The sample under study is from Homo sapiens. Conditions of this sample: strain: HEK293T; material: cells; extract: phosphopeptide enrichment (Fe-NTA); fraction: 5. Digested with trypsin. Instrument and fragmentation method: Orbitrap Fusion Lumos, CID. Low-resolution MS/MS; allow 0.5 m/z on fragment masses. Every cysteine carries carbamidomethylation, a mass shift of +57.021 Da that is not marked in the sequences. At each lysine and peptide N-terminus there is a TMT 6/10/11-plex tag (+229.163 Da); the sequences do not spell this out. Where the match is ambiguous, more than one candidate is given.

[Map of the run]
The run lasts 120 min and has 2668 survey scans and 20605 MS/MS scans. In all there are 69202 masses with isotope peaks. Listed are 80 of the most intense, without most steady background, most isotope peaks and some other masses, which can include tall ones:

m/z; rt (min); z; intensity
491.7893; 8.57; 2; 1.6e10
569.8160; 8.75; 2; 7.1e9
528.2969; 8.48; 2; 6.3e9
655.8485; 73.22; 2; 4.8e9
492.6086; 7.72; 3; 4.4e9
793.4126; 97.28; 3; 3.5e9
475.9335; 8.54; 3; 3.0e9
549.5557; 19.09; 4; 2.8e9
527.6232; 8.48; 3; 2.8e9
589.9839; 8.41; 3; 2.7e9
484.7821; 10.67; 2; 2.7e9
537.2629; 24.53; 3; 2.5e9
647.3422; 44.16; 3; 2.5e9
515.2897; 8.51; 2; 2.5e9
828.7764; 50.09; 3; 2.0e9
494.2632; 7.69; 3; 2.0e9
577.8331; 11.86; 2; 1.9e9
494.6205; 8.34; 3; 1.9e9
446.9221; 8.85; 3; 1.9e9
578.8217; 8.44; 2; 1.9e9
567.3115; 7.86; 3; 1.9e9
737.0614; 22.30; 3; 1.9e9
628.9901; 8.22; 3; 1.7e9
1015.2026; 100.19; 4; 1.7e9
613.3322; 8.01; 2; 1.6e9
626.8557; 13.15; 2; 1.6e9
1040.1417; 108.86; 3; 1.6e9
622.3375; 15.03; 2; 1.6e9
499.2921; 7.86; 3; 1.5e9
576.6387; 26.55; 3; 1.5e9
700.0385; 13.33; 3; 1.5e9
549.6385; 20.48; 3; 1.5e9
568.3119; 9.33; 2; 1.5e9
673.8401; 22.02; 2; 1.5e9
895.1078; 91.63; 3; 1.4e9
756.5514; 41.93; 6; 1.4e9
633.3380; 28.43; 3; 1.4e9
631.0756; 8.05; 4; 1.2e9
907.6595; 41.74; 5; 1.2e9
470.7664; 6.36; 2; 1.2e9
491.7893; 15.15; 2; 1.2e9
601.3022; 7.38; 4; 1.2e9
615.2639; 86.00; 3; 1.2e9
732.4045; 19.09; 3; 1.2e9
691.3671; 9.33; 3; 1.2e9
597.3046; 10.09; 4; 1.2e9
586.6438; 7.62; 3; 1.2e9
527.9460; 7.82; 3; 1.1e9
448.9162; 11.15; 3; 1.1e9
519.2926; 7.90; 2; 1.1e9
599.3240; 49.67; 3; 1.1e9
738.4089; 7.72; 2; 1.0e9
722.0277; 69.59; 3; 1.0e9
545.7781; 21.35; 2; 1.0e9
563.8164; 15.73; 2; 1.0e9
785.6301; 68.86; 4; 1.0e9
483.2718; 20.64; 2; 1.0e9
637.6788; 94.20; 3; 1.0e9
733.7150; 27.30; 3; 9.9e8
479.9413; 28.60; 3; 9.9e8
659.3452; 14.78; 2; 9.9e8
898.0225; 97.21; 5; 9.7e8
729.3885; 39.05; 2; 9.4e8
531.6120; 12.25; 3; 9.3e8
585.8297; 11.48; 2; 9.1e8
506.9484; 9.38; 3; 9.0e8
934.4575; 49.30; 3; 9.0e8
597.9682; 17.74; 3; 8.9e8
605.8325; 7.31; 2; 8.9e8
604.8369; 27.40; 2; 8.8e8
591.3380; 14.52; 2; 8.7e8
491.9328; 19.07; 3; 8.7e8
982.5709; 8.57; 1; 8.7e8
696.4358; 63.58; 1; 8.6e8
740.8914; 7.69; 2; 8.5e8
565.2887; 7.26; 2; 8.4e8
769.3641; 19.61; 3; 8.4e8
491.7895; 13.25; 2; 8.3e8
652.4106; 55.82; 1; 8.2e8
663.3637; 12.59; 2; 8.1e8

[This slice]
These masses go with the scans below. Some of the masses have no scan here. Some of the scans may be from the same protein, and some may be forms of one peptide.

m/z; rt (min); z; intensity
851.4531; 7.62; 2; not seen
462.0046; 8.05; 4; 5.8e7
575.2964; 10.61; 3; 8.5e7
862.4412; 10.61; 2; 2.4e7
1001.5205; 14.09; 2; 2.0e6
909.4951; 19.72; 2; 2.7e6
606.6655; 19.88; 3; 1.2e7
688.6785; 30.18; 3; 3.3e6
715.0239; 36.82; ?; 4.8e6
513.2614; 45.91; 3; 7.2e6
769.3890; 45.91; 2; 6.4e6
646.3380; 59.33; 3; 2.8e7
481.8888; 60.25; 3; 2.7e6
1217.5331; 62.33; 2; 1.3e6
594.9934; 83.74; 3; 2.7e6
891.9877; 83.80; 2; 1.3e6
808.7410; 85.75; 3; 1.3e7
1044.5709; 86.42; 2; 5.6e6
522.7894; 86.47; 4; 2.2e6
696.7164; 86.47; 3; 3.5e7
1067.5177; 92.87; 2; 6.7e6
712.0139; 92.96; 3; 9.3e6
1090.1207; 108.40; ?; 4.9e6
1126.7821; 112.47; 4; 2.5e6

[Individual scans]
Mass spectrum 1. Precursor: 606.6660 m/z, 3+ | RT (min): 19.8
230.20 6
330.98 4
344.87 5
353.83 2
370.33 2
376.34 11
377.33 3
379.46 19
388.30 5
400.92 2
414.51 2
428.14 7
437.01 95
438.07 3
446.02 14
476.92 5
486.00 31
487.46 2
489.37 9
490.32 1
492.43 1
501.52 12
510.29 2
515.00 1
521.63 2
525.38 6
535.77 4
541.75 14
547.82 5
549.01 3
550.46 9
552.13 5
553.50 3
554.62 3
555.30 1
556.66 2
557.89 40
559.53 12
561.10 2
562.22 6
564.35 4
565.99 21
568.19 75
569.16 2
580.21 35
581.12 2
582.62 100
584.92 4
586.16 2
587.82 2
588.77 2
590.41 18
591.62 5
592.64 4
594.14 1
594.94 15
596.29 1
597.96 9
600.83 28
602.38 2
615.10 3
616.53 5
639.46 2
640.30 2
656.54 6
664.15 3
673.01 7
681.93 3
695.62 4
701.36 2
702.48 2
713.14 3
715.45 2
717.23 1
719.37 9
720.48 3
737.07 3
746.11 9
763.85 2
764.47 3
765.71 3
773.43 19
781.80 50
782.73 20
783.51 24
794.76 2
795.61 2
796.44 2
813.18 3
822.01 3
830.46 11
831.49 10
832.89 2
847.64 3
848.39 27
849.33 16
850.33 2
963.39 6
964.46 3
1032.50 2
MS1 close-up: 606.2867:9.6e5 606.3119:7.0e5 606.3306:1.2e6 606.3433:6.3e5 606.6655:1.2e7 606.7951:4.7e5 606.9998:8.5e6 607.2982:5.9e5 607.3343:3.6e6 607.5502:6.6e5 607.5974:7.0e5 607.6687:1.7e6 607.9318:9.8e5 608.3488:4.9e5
Interpretation: TKS(ph)DEETLK [highly likely] / T(ph)KSDEETLK [less likely]
Localization is not certain.
Protein: Replication factor C subunit 1 (RFC1, P35251)
Fragment annotation for the first candidate:
- b4-H3PO4++, 437.01
- b4++, 486.00
- precursor-H2O+++, 600.83
- y5, 848.39
- y7++ or b6-H3PO4++, 565.99
- b3-H3PO4++, 379.46
- y3, 590.41
- y5 isotope, 849.33
- b5-NH3++ or b5-H2O++, 541.75
- b5-H3PO4++, 501.52
- y5-H2O, 830.46
- y1, 376.34
- b5++, 550.46
- y4, 719.37
- y2, 489.37
- b8-H3PO4++, 673.01
- y6, 963.39
- b7-H3PO4++, 616.53
- y4 isotope, 720.48
- y6 isotope, 964.46
- y1 isotope, 377.33
- y7-H3PO4, 1032.50
- y2 isotope, 490.32

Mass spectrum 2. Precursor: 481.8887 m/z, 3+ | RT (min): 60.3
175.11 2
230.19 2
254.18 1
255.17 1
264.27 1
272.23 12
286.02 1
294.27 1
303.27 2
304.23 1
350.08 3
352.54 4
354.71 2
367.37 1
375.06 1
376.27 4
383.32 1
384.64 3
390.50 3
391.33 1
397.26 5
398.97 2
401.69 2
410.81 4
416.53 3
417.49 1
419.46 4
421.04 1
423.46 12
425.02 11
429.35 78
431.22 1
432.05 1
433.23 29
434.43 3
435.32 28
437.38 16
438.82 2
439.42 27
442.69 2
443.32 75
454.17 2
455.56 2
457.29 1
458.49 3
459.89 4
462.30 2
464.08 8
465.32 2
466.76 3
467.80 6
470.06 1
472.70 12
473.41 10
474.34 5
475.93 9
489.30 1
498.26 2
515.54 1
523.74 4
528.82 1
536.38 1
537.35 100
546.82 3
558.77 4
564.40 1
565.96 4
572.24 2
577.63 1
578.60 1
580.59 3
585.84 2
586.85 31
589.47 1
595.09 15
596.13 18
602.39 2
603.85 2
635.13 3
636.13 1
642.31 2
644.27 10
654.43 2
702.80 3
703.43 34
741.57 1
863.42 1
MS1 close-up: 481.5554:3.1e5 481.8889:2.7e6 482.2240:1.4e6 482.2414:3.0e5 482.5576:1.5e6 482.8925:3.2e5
Interpretation: no reliable match

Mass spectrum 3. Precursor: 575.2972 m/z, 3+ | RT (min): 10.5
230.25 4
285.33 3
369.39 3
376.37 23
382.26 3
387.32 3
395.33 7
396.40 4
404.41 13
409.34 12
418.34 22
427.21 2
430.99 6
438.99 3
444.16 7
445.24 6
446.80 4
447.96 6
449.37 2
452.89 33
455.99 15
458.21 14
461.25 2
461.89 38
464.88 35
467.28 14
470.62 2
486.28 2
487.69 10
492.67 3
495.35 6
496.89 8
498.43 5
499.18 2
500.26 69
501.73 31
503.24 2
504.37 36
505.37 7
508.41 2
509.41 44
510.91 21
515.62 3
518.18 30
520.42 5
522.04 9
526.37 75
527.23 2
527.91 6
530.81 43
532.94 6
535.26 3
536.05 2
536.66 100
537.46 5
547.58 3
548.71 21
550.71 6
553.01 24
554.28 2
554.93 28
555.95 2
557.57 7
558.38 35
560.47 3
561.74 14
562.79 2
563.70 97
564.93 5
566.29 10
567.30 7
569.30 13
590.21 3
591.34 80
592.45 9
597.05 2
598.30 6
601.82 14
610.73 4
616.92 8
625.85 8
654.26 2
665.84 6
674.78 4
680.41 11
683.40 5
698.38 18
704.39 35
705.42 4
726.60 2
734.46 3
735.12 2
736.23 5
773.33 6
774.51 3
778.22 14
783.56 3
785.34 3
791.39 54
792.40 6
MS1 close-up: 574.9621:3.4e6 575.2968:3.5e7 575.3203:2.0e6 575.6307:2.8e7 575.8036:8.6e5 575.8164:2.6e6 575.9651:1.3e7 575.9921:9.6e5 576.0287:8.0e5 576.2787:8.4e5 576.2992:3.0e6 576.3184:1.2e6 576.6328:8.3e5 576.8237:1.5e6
Interpretation: GSGS(ph)PTHSLSQK [highly likely]
Protein: Protein PIMREG (PIMREG, Q9BSJ6)
Fragment annotation:
- y8++, 563.70
- y3, 591.34
- b4-H3PO4, 500.26
- y5, 791.39
- b8-H3PO4++, 461.89
- y2, 504.37
- y4, 704.39
- y6++, 464.88
- b9-H3PO4++, 518.18
- y1 or y8+++, 376.37
- b8++, 510.91
- b6-H3PO4, 698.38
- b10-H3PO4++, 561.74
- b7++, 467.28
- b7-H2O++, 458.21
- b10-H2O++, 601.82
- precursor-H2O+++, 569.30
- y3 isotope, 592.45
- b11-H3PO4++, 625.85
- y2 isotope, 505.37
- y5 isotope, 792.40
- y4 isotope, 705.42

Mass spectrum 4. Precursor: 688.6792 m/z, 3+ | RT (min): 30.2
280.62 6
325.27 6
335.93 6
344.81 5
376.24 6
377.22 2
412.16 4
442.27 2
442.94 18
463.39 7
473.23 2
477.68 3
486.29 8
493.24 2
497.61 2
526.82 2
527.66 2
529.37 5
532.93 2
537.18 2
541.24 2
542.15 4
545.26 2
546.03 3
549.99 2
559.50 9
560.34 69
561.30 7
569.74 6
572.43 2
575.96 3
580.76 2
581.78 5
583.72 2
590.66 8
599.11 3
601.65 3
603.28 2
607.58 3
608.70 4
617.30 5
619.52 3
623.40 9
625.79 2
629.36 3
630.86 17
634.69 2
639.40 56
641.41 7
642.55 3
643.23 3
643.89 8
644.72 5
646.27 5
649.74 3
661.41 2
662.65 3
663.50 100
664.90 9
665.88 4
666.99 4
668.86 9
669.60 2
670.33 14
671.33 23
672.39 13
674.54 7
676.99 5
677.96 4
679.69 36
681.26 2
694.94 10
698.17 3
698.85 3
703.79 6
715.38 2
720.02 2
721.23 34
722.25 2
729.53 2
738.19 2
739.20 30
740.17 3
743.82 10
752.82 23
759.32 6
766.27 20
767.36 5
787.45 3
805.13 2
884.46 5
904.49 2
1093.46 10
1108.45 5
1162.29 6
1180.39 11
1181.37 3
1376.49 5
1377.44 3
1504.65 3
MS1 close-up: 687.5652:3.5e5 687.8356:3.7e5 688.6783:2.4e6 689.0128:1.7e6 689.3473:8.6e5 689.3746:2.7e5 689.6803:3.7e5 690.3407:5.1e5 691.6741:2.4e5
Interpretation: GSS(ph)PTPPCSPVQPSK [more likely than not] / GS(ph)SPTPPCSPVQPSK [less likely]
Localization is not certain.
Protein: Double-stranded RNA-binding protein Staufen homolog 2 (STAU2, Q9NUL3)
Fragment annotation for the first candidate:
- y10++, 663.50
- y3, 560.34
- b10++, 639.40
- b11-H2O++, 679.69
- b5-H2O, 721.23
- b5, 739.20
- y4-NH3, 671.33
- b12++ or b13-H3PO4++, 752.82
- y6++, 442.94
- y4-H2O, 670.33
- y4-NH3 isotope, 672.39
- b9, 1180.39
- b8, 1093.46
- b12-H2O++, 743.82
- y7++, 486.29
- y2, 463.39
- b5-H3PO4, 641.41
- y3 isotope, 561.30
- b12-H3PO4++, 703.79
- y1, 376.24
- y6, 884.46
- b11, 1376.49
- b12, 1504.65
- y5, 787.45
- b5 isotope, 740.17
- b5-H3PO4 isotope, 642.55
- b11 isotope, 1377.44
- b9 isotope, 1181.37
- b3, 541.24
- b5-H2O isotope, 722.25
- y1 isotope, 377.22

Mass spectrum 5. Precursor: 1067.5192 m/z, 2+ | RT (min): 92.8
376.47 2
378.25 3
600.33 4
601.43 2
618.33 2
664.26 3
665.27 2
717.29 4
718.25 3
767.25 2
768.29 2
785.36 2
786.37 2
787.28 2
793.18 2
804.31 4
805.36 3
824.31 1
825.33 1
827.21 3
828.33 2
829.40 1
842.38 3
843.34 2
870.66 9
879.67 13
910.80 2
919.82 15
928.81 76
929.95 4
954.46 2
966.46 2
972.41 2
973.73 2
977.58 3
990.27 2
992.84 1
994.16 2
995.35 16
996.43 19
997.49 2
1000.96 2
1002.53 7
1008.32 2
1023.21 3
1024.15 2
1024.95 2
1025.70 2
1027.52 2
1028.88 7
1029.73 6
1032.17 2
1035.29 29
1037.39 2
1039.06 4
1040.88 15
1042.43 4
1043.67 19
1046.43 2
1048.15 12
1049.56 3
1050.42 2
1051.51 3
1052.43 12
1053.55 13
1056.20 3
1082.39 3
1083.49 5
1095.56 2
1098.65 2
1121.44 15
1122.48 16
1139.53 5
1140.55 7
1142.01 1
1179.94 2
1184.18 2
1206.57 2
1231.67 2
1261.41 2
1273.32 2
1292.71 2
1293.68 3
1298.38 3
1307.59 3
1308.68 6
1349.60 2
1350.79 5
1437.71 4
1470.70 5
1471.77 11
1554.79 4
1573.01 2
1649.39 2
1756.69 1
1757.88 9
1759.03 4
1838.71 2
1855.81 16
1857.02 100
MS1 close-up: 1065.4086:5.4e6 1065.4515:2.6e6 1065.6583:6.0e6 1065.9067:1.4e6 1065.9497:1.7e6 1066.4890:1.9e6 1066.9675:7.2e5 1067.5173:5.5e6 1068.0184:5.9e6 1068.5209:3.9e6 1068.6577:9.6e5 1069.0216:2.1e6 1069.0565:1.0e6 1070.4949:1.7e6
Interpretation: TSSIS(ph)GPLSPAYTGQVPY [about even] / TSS(ph)ISGPLSPAYTGQVPY [less likely] / TS(ph)SISGPLSPAYTGQVPY [less likely] / T(ph)SSISGPLSPAYTGQVPY [less likely]
Localization is not certain.
Protein: Isoform 2 of Spectrin beta chain, non-erythrocytic 1 (SPTBN1, Q01082-3)
Fragment annotation for the first candidate:
- b9-NH3, 1122.48
- y9, 995.35
- b16, 1855.81
- b9-H2O, 1121.44
- b8, 1052.43
- b16-H3PO4, 1757.88
- b9, 1139.53
- b12, 1470.70
- b16-H3PO4 isotope, 1759.03
- b4-H2O, 600.33
- b11, 1307.59
- y6, 664.26
- b6, 842.38
- y10, 1082.39
- y3, 378.25
- y7, 827.21
- b5-H2O, 767.25
- b16-NH3, 1838.71
- b5, 785.36
- y13, 1349.60
- b6 isotope, 843.34
- b8-H3PO4, 954.46
- y6 isotope, 665.27
- b5-H2O isotope, 768.29

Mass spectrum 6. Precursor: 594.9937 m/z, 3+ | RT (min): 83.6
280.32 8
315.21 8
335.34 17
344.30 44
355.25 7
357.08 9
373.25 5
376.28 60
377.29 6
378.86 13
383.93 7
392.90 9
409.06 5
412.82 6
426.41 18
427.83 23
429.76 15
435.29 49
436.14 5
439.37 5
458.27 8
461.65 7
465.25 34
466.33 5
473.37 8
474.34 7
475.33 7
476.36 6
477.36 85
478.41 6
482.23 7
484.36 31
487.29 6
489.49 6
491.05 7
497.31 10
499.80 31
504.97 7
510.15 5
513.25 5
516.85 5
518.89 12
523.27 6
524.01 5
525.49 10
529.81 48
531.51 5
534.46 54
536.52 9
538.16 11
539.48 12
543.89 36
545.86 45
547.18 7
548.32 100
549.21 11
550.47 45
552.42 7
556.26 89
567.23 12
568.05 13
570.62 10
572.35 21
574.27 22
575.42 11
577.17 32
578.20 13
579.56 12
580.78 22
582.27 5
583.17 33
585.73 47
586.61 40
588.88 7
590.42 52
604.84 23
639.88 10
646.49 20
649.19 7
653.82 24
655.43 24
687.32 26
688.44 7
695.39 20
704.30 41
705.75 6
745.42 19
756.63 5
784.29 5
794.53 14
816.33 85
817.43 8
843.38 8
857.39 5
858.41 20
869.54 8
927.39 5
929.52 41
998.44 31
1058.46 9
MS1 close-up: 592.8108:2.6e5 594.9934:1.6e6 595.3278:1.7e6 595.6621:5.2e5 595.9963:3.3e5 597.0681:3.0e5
Interpretation: QTDLELS(ph)PLTK [almost certain]
Protein: Spindle and kinetochore-associated protein 2 (SKA2, Q8WVK7)
Fragment annotation:
- b3-H2O or y8-H3PO4++, 556.26
- b5, 816.33
- y2, 477.36
- y1, 376.28
- y3, 590.42
- y6-H3PO4++, 435.29
- y4++ or b4++, 344.30
- b10++, 704.30
- b6, 929.52
- b6++, 465.25
- y6++, 484.36
- b7-H3PO4++ or y7-H3PO4++, 499.80
- b4 or y4, 687.32
- b10-H3PO4++, 655.43
- b9++ or y9-H2O++, 653.82
- b9-H3PO4++, 604.84
- y5++, 427.83
- b3, 574.27
- b10-H2O++, 695.39
- y5-H3PO4++, 378.86
- b3 isotope, 575.42
- b5 isotope, 817.43
- y6-H3PO4, 869.54
- y2 isotope, 478.41
- y1 isotope, 377.29

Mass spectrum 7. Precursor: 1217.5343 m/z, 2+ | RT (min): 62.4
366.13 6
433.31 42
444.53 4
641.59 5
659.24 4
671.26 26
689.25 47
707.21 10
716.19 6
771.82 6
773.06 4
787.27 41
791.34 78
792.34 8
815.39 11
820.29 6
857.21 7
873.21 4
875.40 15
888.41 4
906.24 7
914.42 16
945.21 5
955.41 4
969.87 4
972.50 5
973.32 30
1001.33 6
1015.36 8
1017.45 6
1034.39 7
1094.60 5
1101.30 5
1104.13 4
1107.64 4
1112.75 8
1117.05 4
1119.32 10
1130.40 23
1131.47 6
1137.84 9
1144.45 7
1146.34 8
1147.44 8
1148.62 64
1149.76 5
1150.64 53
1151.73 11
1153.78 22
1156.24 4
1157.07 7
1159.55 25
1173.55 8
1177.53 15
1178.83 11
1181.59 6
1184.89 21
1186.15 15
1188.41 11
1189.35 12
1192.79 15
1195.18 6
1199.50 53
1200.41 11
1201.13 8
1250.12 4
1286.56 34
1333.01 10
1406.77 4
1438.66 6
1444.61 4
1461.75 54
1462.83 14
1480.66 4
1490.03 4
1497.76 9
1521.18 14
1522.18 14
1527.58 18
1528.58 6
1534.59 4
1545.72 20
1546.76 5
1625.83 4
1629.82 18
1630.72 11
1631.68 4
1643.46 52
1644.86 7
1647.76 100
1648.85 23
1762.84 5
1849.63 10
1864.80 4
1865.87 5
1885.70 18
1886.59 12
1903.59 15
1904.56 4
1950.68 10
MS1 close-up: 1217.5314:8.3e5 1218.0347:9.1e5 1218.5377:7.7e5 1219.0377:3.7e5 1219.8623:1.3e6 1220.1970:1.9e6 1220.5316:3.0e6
Interpretation: S(ph)STSDWPTDNQDGWDGK [about even] / SS(ph)TSDWPTDNQDGWDGK [less likely] / SSTS(ph)DWPTDNQDGWDGK [less likely] / SST(ph)SDWPTDNQDGWDGK [less likely]
Localization is not certain.
Protein: Histone acetyltransferase KAT6A (KAT6A, Q92794)
Fragment annotation for the first candidate:
- y12, 1647.76
- y5, 791.34
- y8, 1148.62
- y11, 1461.75
- b12, 1643.46
- b5-H3PO4, 689.25
- y2, 433.31
- b5, 787.27
- b9, 1286.56
- b6, 973.32
- y12 isotope, 1648.85
- b12-H3PO4, 1545.72
- y12-H2O, 1629.82
- b6-H3PO4, 875.40
- y11 isotope, 1462.83
- y12-H2O isotope, 1630.72
- y12-H2O++, 815.39
- b9-H3PO4, 1188.41
- y15, 1950.68
- y14, 1849.63
- y5 isotope, 792.34
- y7, 1034.39
- y7-NH3, 1017.45
- b12-H3PO4 isotope, 1546.76
- y8 isotope, 1149.76
- y13, 1762.84
- b7-H3PO4, 972.50
- b6-H2O, 955.41
- y11-NH3, 1444.61
- b12-H2O, 1625.83
- y6-H2O, 888.41

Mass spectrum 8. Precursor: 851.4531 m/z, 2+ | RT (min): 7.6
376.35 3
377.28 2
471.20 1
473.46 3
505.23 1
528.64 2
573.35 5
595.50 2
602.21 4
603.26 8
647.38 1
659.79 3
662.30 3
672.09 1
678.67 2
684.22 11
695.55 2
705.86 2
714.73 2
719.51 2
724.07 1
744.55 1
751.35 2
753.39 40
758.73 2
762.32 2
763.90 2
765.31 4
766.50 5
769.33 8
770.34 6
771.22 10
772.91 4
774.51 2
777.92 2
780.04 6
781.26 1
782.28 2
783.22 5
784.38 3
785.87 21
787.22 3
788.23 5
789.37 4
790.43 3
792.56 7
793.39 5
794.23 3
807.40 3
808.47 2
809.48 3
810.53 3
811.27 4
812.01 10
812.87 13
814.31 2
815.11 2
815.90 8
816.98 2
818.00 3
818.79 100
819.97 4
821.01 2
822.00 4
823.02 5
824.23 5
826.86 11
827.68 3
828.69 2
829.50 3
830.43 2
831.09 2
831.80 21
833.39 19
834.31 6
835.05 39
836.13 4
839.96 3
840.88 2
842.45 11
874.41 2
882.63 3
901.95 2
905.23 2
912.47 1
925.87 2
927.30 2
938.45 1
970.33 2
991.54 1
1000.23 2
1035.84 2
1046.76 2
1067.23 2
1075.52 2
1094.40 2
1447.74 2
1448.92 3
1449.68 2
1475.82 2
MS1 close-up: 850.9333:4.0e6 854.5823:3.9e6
Interpretation: no peptide assigned

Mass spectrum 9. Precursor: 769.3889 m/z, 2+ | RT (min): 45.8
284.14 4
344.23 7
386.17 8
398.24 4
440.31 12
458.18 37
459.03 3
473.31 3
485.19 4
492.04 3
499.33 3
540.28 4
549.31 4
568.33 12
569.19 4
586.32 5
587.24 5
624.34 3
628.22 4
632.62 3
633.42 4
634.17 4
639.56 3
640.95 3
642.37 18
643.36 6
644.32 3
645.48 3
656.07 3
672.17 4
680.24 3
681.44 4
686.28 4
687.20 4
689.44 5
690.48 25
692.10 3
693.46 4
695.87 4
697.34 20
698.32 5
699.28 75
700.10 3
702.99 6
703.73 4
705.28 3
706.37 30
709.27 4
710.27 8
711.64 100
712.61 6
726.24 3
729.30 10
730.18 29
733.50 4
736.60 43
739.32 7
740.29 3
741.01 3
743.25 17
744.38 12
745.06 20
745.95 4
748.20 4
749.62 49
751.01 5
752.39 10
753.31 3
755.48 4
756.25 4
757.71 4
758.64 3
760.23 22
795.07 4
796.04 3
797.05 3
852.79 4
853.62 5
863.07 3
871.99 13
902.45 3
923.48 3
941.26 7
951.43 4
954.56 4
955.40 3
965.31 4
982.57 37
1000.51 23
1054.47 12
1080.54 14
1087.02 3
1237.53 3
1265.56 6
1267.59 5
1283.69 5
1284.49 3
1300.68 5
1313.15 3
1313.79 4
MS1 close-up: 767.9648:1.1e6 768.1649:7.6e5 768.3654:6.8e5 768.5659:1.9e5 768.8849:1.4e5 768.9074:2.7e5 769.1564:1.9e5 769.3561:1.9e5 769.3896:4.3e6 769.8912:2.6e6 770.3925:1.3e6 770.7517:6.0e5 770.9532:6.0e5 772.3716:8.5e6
Interpretation: RLS(ph)EGVEPWR [almost certain]
Protein: Histone acetyltransferase KAT6A (KAT6A, Q92794)
Fragment annotation:
- y3, 458.18
- b7-H3PO4, 982.57
- precursor-H2O++, 760.23
- b4-H3PO4, 697.34
- y6, 743.25
- b7, 1080.54
- b3-H3PO4, 568.33
- y9-H3PO4, 1054.47
- b1, 386.17
- y8-H3PO4, 941.26
- b9-H3PO4, 1265.56
- y4, 587.24
- b4-H3PO4 isotope, 698.32
- b6, 951.43
- y5, 686.28
- b2, 499.33
- y6-NH3, 726.24
- y3 isotope, 459.03

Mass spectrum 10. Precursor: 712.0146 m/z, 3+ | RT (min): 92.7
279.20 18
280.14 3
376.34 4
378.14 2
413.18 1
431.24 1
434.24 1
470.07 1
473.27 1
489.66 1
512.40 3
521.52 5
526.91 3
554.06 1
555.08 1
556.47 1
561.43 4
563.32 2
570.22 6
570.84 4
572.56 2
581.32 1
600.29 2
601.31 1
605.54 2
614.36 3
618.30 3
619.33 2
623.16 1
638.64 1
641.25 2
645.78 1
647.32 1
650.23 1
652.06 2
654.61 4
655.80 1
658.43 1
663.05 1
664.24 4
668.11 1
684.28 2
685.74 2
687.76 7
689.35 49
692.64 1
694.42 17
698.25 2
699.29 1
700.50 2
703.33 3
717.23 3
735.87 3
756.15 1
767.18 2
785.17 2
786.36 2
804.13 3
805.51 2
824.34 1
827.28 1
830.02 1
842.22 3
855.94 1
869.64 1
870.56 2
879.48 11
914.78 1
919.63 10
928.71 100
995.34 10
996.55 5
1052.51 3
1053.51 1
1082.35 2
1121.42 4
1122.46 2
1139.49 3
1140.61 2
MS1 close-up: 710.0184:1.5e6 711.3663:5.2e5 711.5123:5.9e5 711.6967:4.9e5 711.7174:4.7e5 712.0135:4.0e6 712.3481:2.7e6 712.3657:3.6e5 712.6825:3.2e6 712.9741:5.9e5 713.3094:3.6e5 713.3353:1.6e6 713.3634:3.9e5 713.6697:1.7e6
Interpretation: TSSIS(ph)GPLSPAYTGQVPY [about even] / TSS(ph)ISGPLSPAYTGQVPY [less likely] / TS(ph)SISGPLSPAYTGQVPY [less likely]
Localization is not certain.
Protein: Isoform 2 of Spectrin beta chain, non-erythrocytic 1 (SPTBN1, Q01082-3)
Fragment annotation for the first candidate:
- b16++, 928.71
- y2, 279.20
- b16-H2O++, 919.63
- y9, 995.34
- b9-H3PO4++, 521.52
- b9-H2O++, 561.43
- y6, 664.24
- b9-H2O, 1121.42
- b12++, 735.87
- b8, 1052.51
- b6, 842.22
- b9, 1139.49
- b4, 618.30
- b13++, 786.36
- b4-H2O, 600.29
- b9-H2O isotope, 1122.46
- b9 isotope, 1140.61
- b8 isotope, 1053.51
- b4-H2O isotope, 601.31

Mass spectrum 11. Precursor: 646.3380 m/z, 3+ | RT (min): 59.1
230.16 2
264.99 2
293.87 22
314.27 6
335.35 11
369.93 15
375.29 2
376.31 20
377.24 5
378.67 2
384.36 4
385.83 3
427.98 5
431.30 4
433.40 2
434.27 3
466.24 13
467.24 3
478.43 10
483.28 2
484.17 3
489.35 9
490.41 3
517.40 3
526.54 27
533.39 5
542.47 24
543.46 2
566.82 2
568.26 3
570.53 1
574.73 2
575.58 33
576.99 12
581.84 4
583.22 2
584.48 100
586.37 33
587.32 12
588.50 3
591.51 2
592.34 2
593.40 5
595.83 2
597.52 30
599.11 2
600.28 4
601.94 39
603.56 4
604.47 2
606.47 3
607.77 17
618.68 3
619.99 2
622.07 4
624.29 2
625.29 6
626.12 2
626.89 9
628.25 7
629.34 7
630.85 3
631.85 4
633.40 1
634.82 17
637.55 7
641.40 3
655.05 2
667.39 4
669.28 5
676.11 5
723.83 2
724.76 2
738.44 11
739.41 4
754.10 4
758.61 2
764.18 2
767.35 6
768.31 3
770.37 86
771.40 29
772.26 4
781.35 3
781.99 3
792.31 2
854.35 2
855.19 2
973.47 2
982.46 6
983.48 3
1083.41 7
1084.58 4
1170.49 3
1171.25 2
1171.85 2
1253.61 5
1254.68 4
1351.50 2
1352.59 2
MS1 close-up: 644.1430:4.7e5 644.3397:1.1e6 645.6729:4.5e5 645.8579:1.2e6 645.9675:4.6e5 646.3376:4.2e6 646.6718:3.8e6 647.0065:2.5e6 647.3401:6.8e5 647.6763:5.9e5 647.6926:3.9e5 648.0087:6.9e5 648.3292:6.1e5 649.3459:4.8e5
Interpretation: NSPLEPDTST(ph)PLK [almost certain]
Protein: Histone acetyltransferase KAT6A (KAT6A, Q92794)
Fragment annotation:
- y8++, 584.48
- b5, 770.37
- y3, 586.37
- b5 isotope, 771.40
- b8++, 542.47
- y3++, 293.87
- y1, 376.31
- y3 isotope, 587.32
- b9-H2O++, 576.99
- y4-H3PO4++, 335.35
- y6++, 478.43
- y2, 489.35
- b7, 982.46
- y4, 767.35
- b10-H3PO4, 1253.61
- y1 isotope, 377.24
- b2, 431.30
- b10-H3PO4 isotope, 1254.68
- b4, 641.40
- b12++, 781.35
- b7 isotope, 983.48
- b6++, 434.27
- b9, 1170.49
- y2 isotope, 490.41
- y4 isotope, 768.31
- b4-NH3, 624.29
- b10, 1351.50
- y5, 854.35

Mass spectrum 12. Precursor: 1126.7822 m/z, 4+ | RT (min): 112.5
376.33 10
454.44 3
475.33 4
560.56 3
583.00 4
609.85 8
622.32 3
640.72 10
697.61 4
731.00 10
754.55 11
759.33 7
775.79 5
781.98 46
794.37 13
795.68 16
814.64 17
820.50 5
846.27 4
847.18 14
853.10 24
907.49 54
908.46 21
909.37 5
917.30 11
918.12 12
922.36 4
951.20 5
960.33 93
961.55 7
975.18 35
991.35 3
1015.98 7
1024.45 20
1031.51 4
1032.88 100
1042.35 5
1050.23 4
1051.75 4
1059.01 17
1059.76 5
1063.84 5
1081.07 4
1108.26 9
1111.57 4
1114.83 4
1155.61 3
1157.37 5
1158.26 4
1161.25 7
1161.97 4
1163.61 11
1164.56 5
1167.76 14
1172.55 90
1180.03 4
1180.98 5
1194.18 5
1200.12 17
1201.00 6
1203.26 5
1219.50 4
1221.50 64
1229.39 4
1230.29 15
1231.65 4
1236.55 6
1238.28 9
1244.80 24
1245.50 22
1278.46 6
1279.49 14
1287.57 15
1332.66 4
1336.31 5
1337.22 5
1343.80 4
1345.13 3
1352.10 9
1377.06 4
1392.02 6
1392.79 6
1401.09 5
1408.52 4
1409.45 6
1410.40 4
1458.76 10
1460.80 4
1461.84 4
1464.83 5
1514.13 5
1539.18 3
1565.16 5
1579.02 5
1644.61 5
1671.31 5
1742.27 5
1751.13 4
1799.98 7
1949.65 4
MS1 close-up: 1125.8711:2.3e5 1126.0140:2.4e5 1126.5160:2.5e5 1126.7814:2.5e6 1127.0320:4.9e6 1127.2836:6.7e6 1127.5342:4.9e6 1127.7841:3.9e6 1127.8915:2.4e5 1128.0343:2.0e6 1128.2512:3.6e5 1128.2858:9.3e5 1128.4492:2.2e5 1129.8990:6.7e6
Interpretation: LHNSIIPDVLEEDEDDPES(ph)EPEGQDIDELYHFVK [almost certain]
Protein: E3 ubiquitin-protein ligase SHPRH (SHPRH, Q149N8)
Fragment annotation:
- b16++, 1032.88
- y14++, 960.33
- y17++, 1172.55
- y18++, 1221.50
- b6, 907.49
- y17+++ or y18-H3PO4+++, 781.98
- b15++, 975.18
- b20-H3PO4++, 1244.80
- b13++, 853.10
- b6 isotope, 908.46
- y15++, 1024.45
- y16-H3PO4++, 1059.01
- y18+++, 814.64
- y28+++, 1200.12
- b12++, 795.68
- y8, 1279.49
- y27+++, 1167.76
- y12++ or y19-NH3+++, 847.18
- b5, 794.37
- y10++, 754.55
- b14++, 917.30
- y17-H2O++, 1163.61
- b11++, 731.00
- y8++, 640.72
- y1, 376.33
- y16++, 1108.26
- b9++, 609.85
- y4, 759.33
- y19++, 1278.46
- y2, 475.33
- y5, 922.36
- b11 isotope, 1461.84
- b19-H3PO4++, 1180.03
- b17++, 1081.07
- b11, 1460.80
- y3, 622.32

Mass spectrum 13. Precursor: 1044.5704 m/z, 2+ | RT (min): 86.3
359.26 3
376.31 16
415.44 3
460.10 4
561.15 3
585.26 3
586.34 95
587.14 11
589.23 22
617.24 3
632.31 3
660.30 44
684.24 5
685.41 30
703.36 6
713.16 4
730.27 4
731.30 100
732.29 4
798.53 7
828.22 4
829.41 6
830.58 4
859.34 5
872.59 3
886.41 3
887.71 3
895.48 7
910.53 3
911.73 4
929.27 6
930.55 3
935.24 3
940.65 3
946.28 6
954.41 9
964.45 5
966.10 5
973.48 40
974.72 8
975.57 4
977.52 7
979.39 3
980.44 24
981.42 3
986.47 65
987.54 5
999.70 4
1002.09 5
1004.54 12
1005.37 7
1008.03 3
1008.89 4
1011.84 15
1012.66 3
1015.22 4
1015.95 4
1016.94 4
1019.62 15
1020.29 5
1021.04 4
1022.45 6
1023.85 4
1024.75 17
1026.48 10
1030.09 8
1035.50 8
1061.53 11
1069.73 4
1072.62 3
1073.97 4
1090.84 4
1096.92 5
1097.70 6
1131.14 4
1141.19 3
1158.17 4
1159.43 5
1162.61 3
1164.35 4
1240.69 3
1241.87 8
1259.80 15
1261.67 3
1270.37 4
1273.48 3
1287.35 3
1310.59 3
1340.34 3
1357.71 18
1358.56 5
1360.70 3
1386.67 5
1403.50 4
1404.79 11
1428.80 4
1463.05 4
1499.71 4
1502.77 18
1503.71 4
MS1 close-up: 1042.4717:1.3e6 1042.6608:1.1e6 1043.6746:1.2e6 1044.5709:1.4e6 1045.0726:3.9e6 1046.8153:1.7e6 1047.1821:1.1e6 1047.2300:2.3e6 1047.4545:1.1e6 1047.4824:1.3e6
Interpretation: ETEAAPTS(ph)PPIVPLK [almost certain]
Protein: KAT8 regulatory NSL complex subunit 1 (KANSL1, Q7Z3B3)
Fragment annotation:
- b5, 731.30
- y3, 586.34
- b4, 660.30
- y4, 685.41
- b3, 589.23
- y10, 1357.71
- b12, 1502.77
- y1, 376.31
- y10-H3PO4, 1259.80
- y8-H3PO4, 1061.53
- y3 isotope, 587.14
- b12-H3PO4, 1404.79
- y5, 798.53
- y6, 895.48
- a5, 703.36
- y10 isotope, 1358.56
- b12 isotope, 1503.71
- y11, 1428.80
- b5 isotope, 732.29
- y12, 1499.71
- a4, 632.31
- y9-H3PO4, 1162.61

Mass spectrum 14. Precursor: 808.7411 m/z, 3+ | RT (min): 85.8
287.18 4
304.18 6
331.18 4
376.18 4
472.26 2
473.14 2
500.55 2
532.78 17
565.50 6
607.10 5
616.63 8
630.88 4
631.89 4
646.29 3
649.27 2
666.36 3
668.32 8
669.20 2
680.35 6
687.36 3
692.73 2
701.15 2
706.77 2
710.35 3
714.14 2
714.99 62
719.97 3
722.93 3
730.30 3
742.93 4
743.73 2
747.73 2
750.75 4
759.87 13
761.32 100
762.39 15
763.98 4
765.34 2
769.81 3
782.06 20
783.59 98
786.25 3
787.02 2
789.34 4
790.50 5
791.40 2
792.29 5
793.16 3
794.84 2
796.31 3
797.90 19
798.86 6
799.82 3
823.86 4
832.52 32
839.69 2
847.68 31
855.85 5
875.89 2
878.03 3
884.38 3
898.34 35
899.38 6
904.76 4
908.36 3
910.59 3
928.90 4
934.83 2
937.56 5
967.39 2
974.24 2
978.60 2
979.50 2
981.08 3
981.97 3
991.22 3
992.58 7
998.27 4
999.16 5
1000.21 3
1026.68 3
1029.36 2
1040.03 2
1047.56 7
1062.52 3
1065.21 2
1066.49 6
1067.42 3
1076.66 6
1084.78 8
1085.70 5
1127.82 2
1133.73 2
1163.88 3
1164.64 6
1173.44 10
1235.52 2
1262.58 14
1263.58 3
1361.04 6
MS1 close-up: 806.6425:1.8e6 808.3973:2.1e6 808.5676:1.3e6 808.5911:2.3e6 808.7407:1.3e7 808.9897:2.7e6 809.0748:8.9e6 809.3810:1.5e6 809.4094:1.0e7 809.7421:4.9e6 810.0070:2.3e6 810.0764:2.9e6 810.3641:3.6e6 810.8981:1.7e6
Interpretation: DTSLDFRPVVS(ph)PANGVEGVR [almost certain]
Protein: RING finger protein 214 (RNF214, Q8ND24)
Fragment annotation:
- b5, 761.32
- y15-H3PO4++, 783.59
- b11-H3PO4++, 714.99
- y9, 898.34
- y15++, 832.52
- b13++, 847.68
- b7++, 532.78
- b5 isotope, 762.39
- y13-H3PO4, 1262.58
- y9 isotope, 899.38
- y11-H3PO4, 1066.49
- b14-H3PO4++, 855.85
- y3, 331.18
- b6, 908.36
- b4, 646.29
- b15-H3PO4++, 884.38
- y7, 730.30
- y11-H3PO4 isotope, 1067.42

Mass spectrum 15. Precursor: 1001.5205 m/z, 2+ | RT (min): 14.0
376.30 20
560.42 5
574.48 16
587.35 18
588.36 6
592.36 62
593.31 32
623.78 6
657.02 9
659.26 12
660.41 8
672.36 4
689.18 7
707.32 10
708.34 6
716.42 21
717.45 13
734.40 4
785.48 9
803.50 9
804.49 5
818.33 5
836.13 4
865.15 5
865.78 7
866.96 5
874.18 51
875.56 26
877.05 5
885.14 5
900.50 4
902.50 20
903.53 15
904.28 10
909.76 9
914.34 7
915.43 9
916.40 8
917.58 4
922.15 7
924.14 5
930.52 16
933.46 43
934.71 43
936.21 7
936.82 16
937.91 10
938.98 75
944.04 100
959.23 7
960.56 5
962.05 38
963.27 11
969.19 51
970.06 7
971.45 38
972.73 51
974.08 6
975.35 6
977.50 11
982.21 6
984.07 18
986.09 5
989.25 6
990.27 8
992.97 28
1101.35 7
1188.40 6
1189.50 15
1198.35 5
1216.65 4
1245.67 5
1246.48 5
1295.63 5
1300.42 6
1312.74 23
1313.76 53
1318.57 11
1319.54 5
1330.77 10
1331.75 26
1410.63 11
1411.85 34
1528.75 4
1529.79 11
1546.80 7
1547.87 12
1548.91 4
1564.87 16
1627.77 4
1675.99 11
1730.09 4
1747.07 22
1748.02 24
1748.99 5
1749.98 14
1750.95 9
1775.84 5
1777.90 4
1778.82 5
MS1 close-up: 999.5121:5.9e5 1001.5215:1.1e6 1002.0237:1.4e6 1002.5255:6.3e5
Interpretation: KESVS(ph)PEDSEK [almost certain]
Protein: Replication factor C subunit 1 (RFC1, P35251)
Fragment annotation:
- y3, 592.36
- y6, 933.46
- b5-H3PO4, 971.45
- y3 isotope, 593.31
- b8-H3PO4, 1312.74
- b2, 716.42
- y1, 376.30
- b4, 902.50
- b1, 587.35
- y10-H3PO4++, 659.26
- b8, 1410.63
- y4, 707.32
- b8-H3PO4++, 657.02
- b3, 803.50
- y6-H2O, 915.43
- b3-H2O, 785.48
- b1 isotope, 588.36
- b3 isotope, 804.49
- b7, 1295.63
- y5-H2O, 818.33
- b10-H3PO4, 1528.75

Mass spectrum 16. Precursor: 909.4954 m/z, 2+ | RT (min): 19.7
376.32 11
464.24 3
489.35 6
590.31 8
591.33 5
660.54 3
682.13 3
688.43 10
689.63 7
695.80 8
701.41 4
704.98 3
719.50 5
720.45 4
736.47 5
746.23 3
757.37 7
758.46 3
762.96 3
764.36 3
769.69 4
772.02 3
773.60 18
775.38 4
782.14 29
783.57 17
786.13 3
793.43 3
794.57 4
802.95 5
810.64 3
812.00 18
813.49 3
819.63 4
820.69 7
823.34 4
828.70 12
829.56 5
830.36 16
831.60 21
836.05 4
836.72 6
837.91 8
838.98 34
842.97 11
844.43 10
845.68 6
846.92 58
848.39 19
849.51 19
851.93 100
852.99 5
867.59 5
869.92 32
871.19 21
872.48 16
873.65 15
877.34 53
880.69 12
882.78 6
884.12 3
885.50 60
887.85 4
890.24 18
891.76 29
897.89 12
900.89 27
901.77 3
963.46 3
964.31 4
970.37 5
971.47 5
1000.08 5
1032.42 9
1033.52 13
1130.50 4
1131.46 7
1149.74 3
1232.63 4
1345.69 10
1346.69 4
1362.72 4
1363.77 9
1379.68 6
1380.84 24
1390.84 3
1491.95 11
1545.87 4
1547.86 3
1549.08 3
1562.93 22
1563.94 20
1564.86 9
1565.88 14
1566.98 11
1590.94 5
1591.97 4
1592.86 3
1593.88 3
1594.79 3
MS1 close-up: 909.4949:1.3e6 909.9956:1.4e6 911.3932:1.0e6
The same neutral mass as scan 1, in a different charge state and at about the same time. Shared peaks include that scan's y1, y2, y3, y4, y5 and y6.
Interpretation: TKS(ph)DEETLK [highly likely]
Protein: Replication factor C subunit 1 (RFC1, P35251)
Fragment annotation:
- y5, 848.39
- b4-H3PO4, 872.48
- y1, 376.32
- b2, 688.43
- y7-H3PO4, 1032.42
- y3, 590.31
- b3-H3PO4, 757.37
- y2, 489.35
- b4, 970.37
- y4, 719.50
- y4-H2O, 701.41
- y6, 963.46
- a2, 660.54
- b3-H3PO4 isotope, 758.46

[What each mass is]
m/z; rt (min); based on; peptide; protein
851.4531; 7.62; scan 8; unknown; -
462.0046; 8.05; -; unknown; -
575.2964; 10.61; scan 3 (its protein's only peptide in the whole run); GSGS(ph)PTHSLSQK; PIMREG (rests on one peptide)
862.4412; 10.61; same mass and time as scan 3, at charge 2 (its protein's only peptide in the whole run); GSGS(ph)PTHSLSQK; PIMREG (rests on one peptide)
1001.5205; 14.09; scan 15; KESVS(ph)PEDSEK; RFC1
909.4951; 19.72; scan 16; TKS(ph)DEETLK; RFC1
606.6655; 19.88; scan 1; TKS(ph)DEETLK (site uncertain); RFC1
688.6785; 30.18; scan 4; GSS(ph)PTPPCSPVQPSK (site uncertain); STAU2
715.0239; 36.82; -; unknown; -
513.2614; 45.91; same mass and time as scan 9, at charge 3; RLS(ph)EGVEPWR; KAT6A
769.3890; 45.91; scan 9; RLS(ph)EGVEPWR; KAT6A
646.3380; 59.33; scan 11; NSPLEPDTST(ph)PLK; KAT6A
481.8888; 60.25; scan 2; unknown; -
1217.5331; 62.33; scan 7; S(ph)STSDWPTDNQDGWDGK (site uncertain); KAT6A
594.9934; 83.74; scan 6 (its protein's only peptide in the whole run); QTDLELS(ph)PLTK; SKA2 (rests on one peptide)
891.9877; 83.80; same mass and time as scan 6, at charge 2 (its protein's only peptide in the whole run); QTDLELS(ph)PLTK; SKA2 (rests on one peptide)
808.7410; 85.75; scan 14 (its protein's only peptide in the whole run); DTSLDFRPVVS(ph)PANGVEGVR; RNF214 (rests on one peptide)
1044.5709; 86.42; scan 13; ETEAAPTS(ph)PPIVPLK; KANSL1
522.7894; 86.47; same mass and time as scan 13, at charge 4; ETEAAPTS(ph)PPIVPLK; KANSL1
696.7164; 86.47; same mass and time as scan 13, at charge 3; ETEAAPTS(ph)PPIVPLK; KANSL1
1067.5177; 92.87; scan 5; TSSIS(ph)GPLSPAYTGQVPY (site uncertain); SPTBN1
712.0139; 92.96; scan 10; TSSIS(ph)GPLSPAYTGQVPY (site uncertain); SPTBN1
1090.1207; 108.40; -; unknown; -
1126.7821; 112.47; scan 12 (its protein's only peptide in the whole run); LHNSIIPDVLEEDEDDPES(ph)EPEGQDIDELYHFVK; SHPRH (rests on one peptide)

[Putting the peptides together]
- Scans 1, 15 and 16: 2 peptides of Replication factor C subunit 1 (RFC1, P35251). These scans cover residues 27-35 and 364-374 of its 1148 residues.
- Scans 7, 9 and 11: 3 peptides of Histone acetyltransferase KAT6A (KAT6A, Q92794). These scans cover residues 447-463, 939-948 and 1135-1147 of its 2004 residues.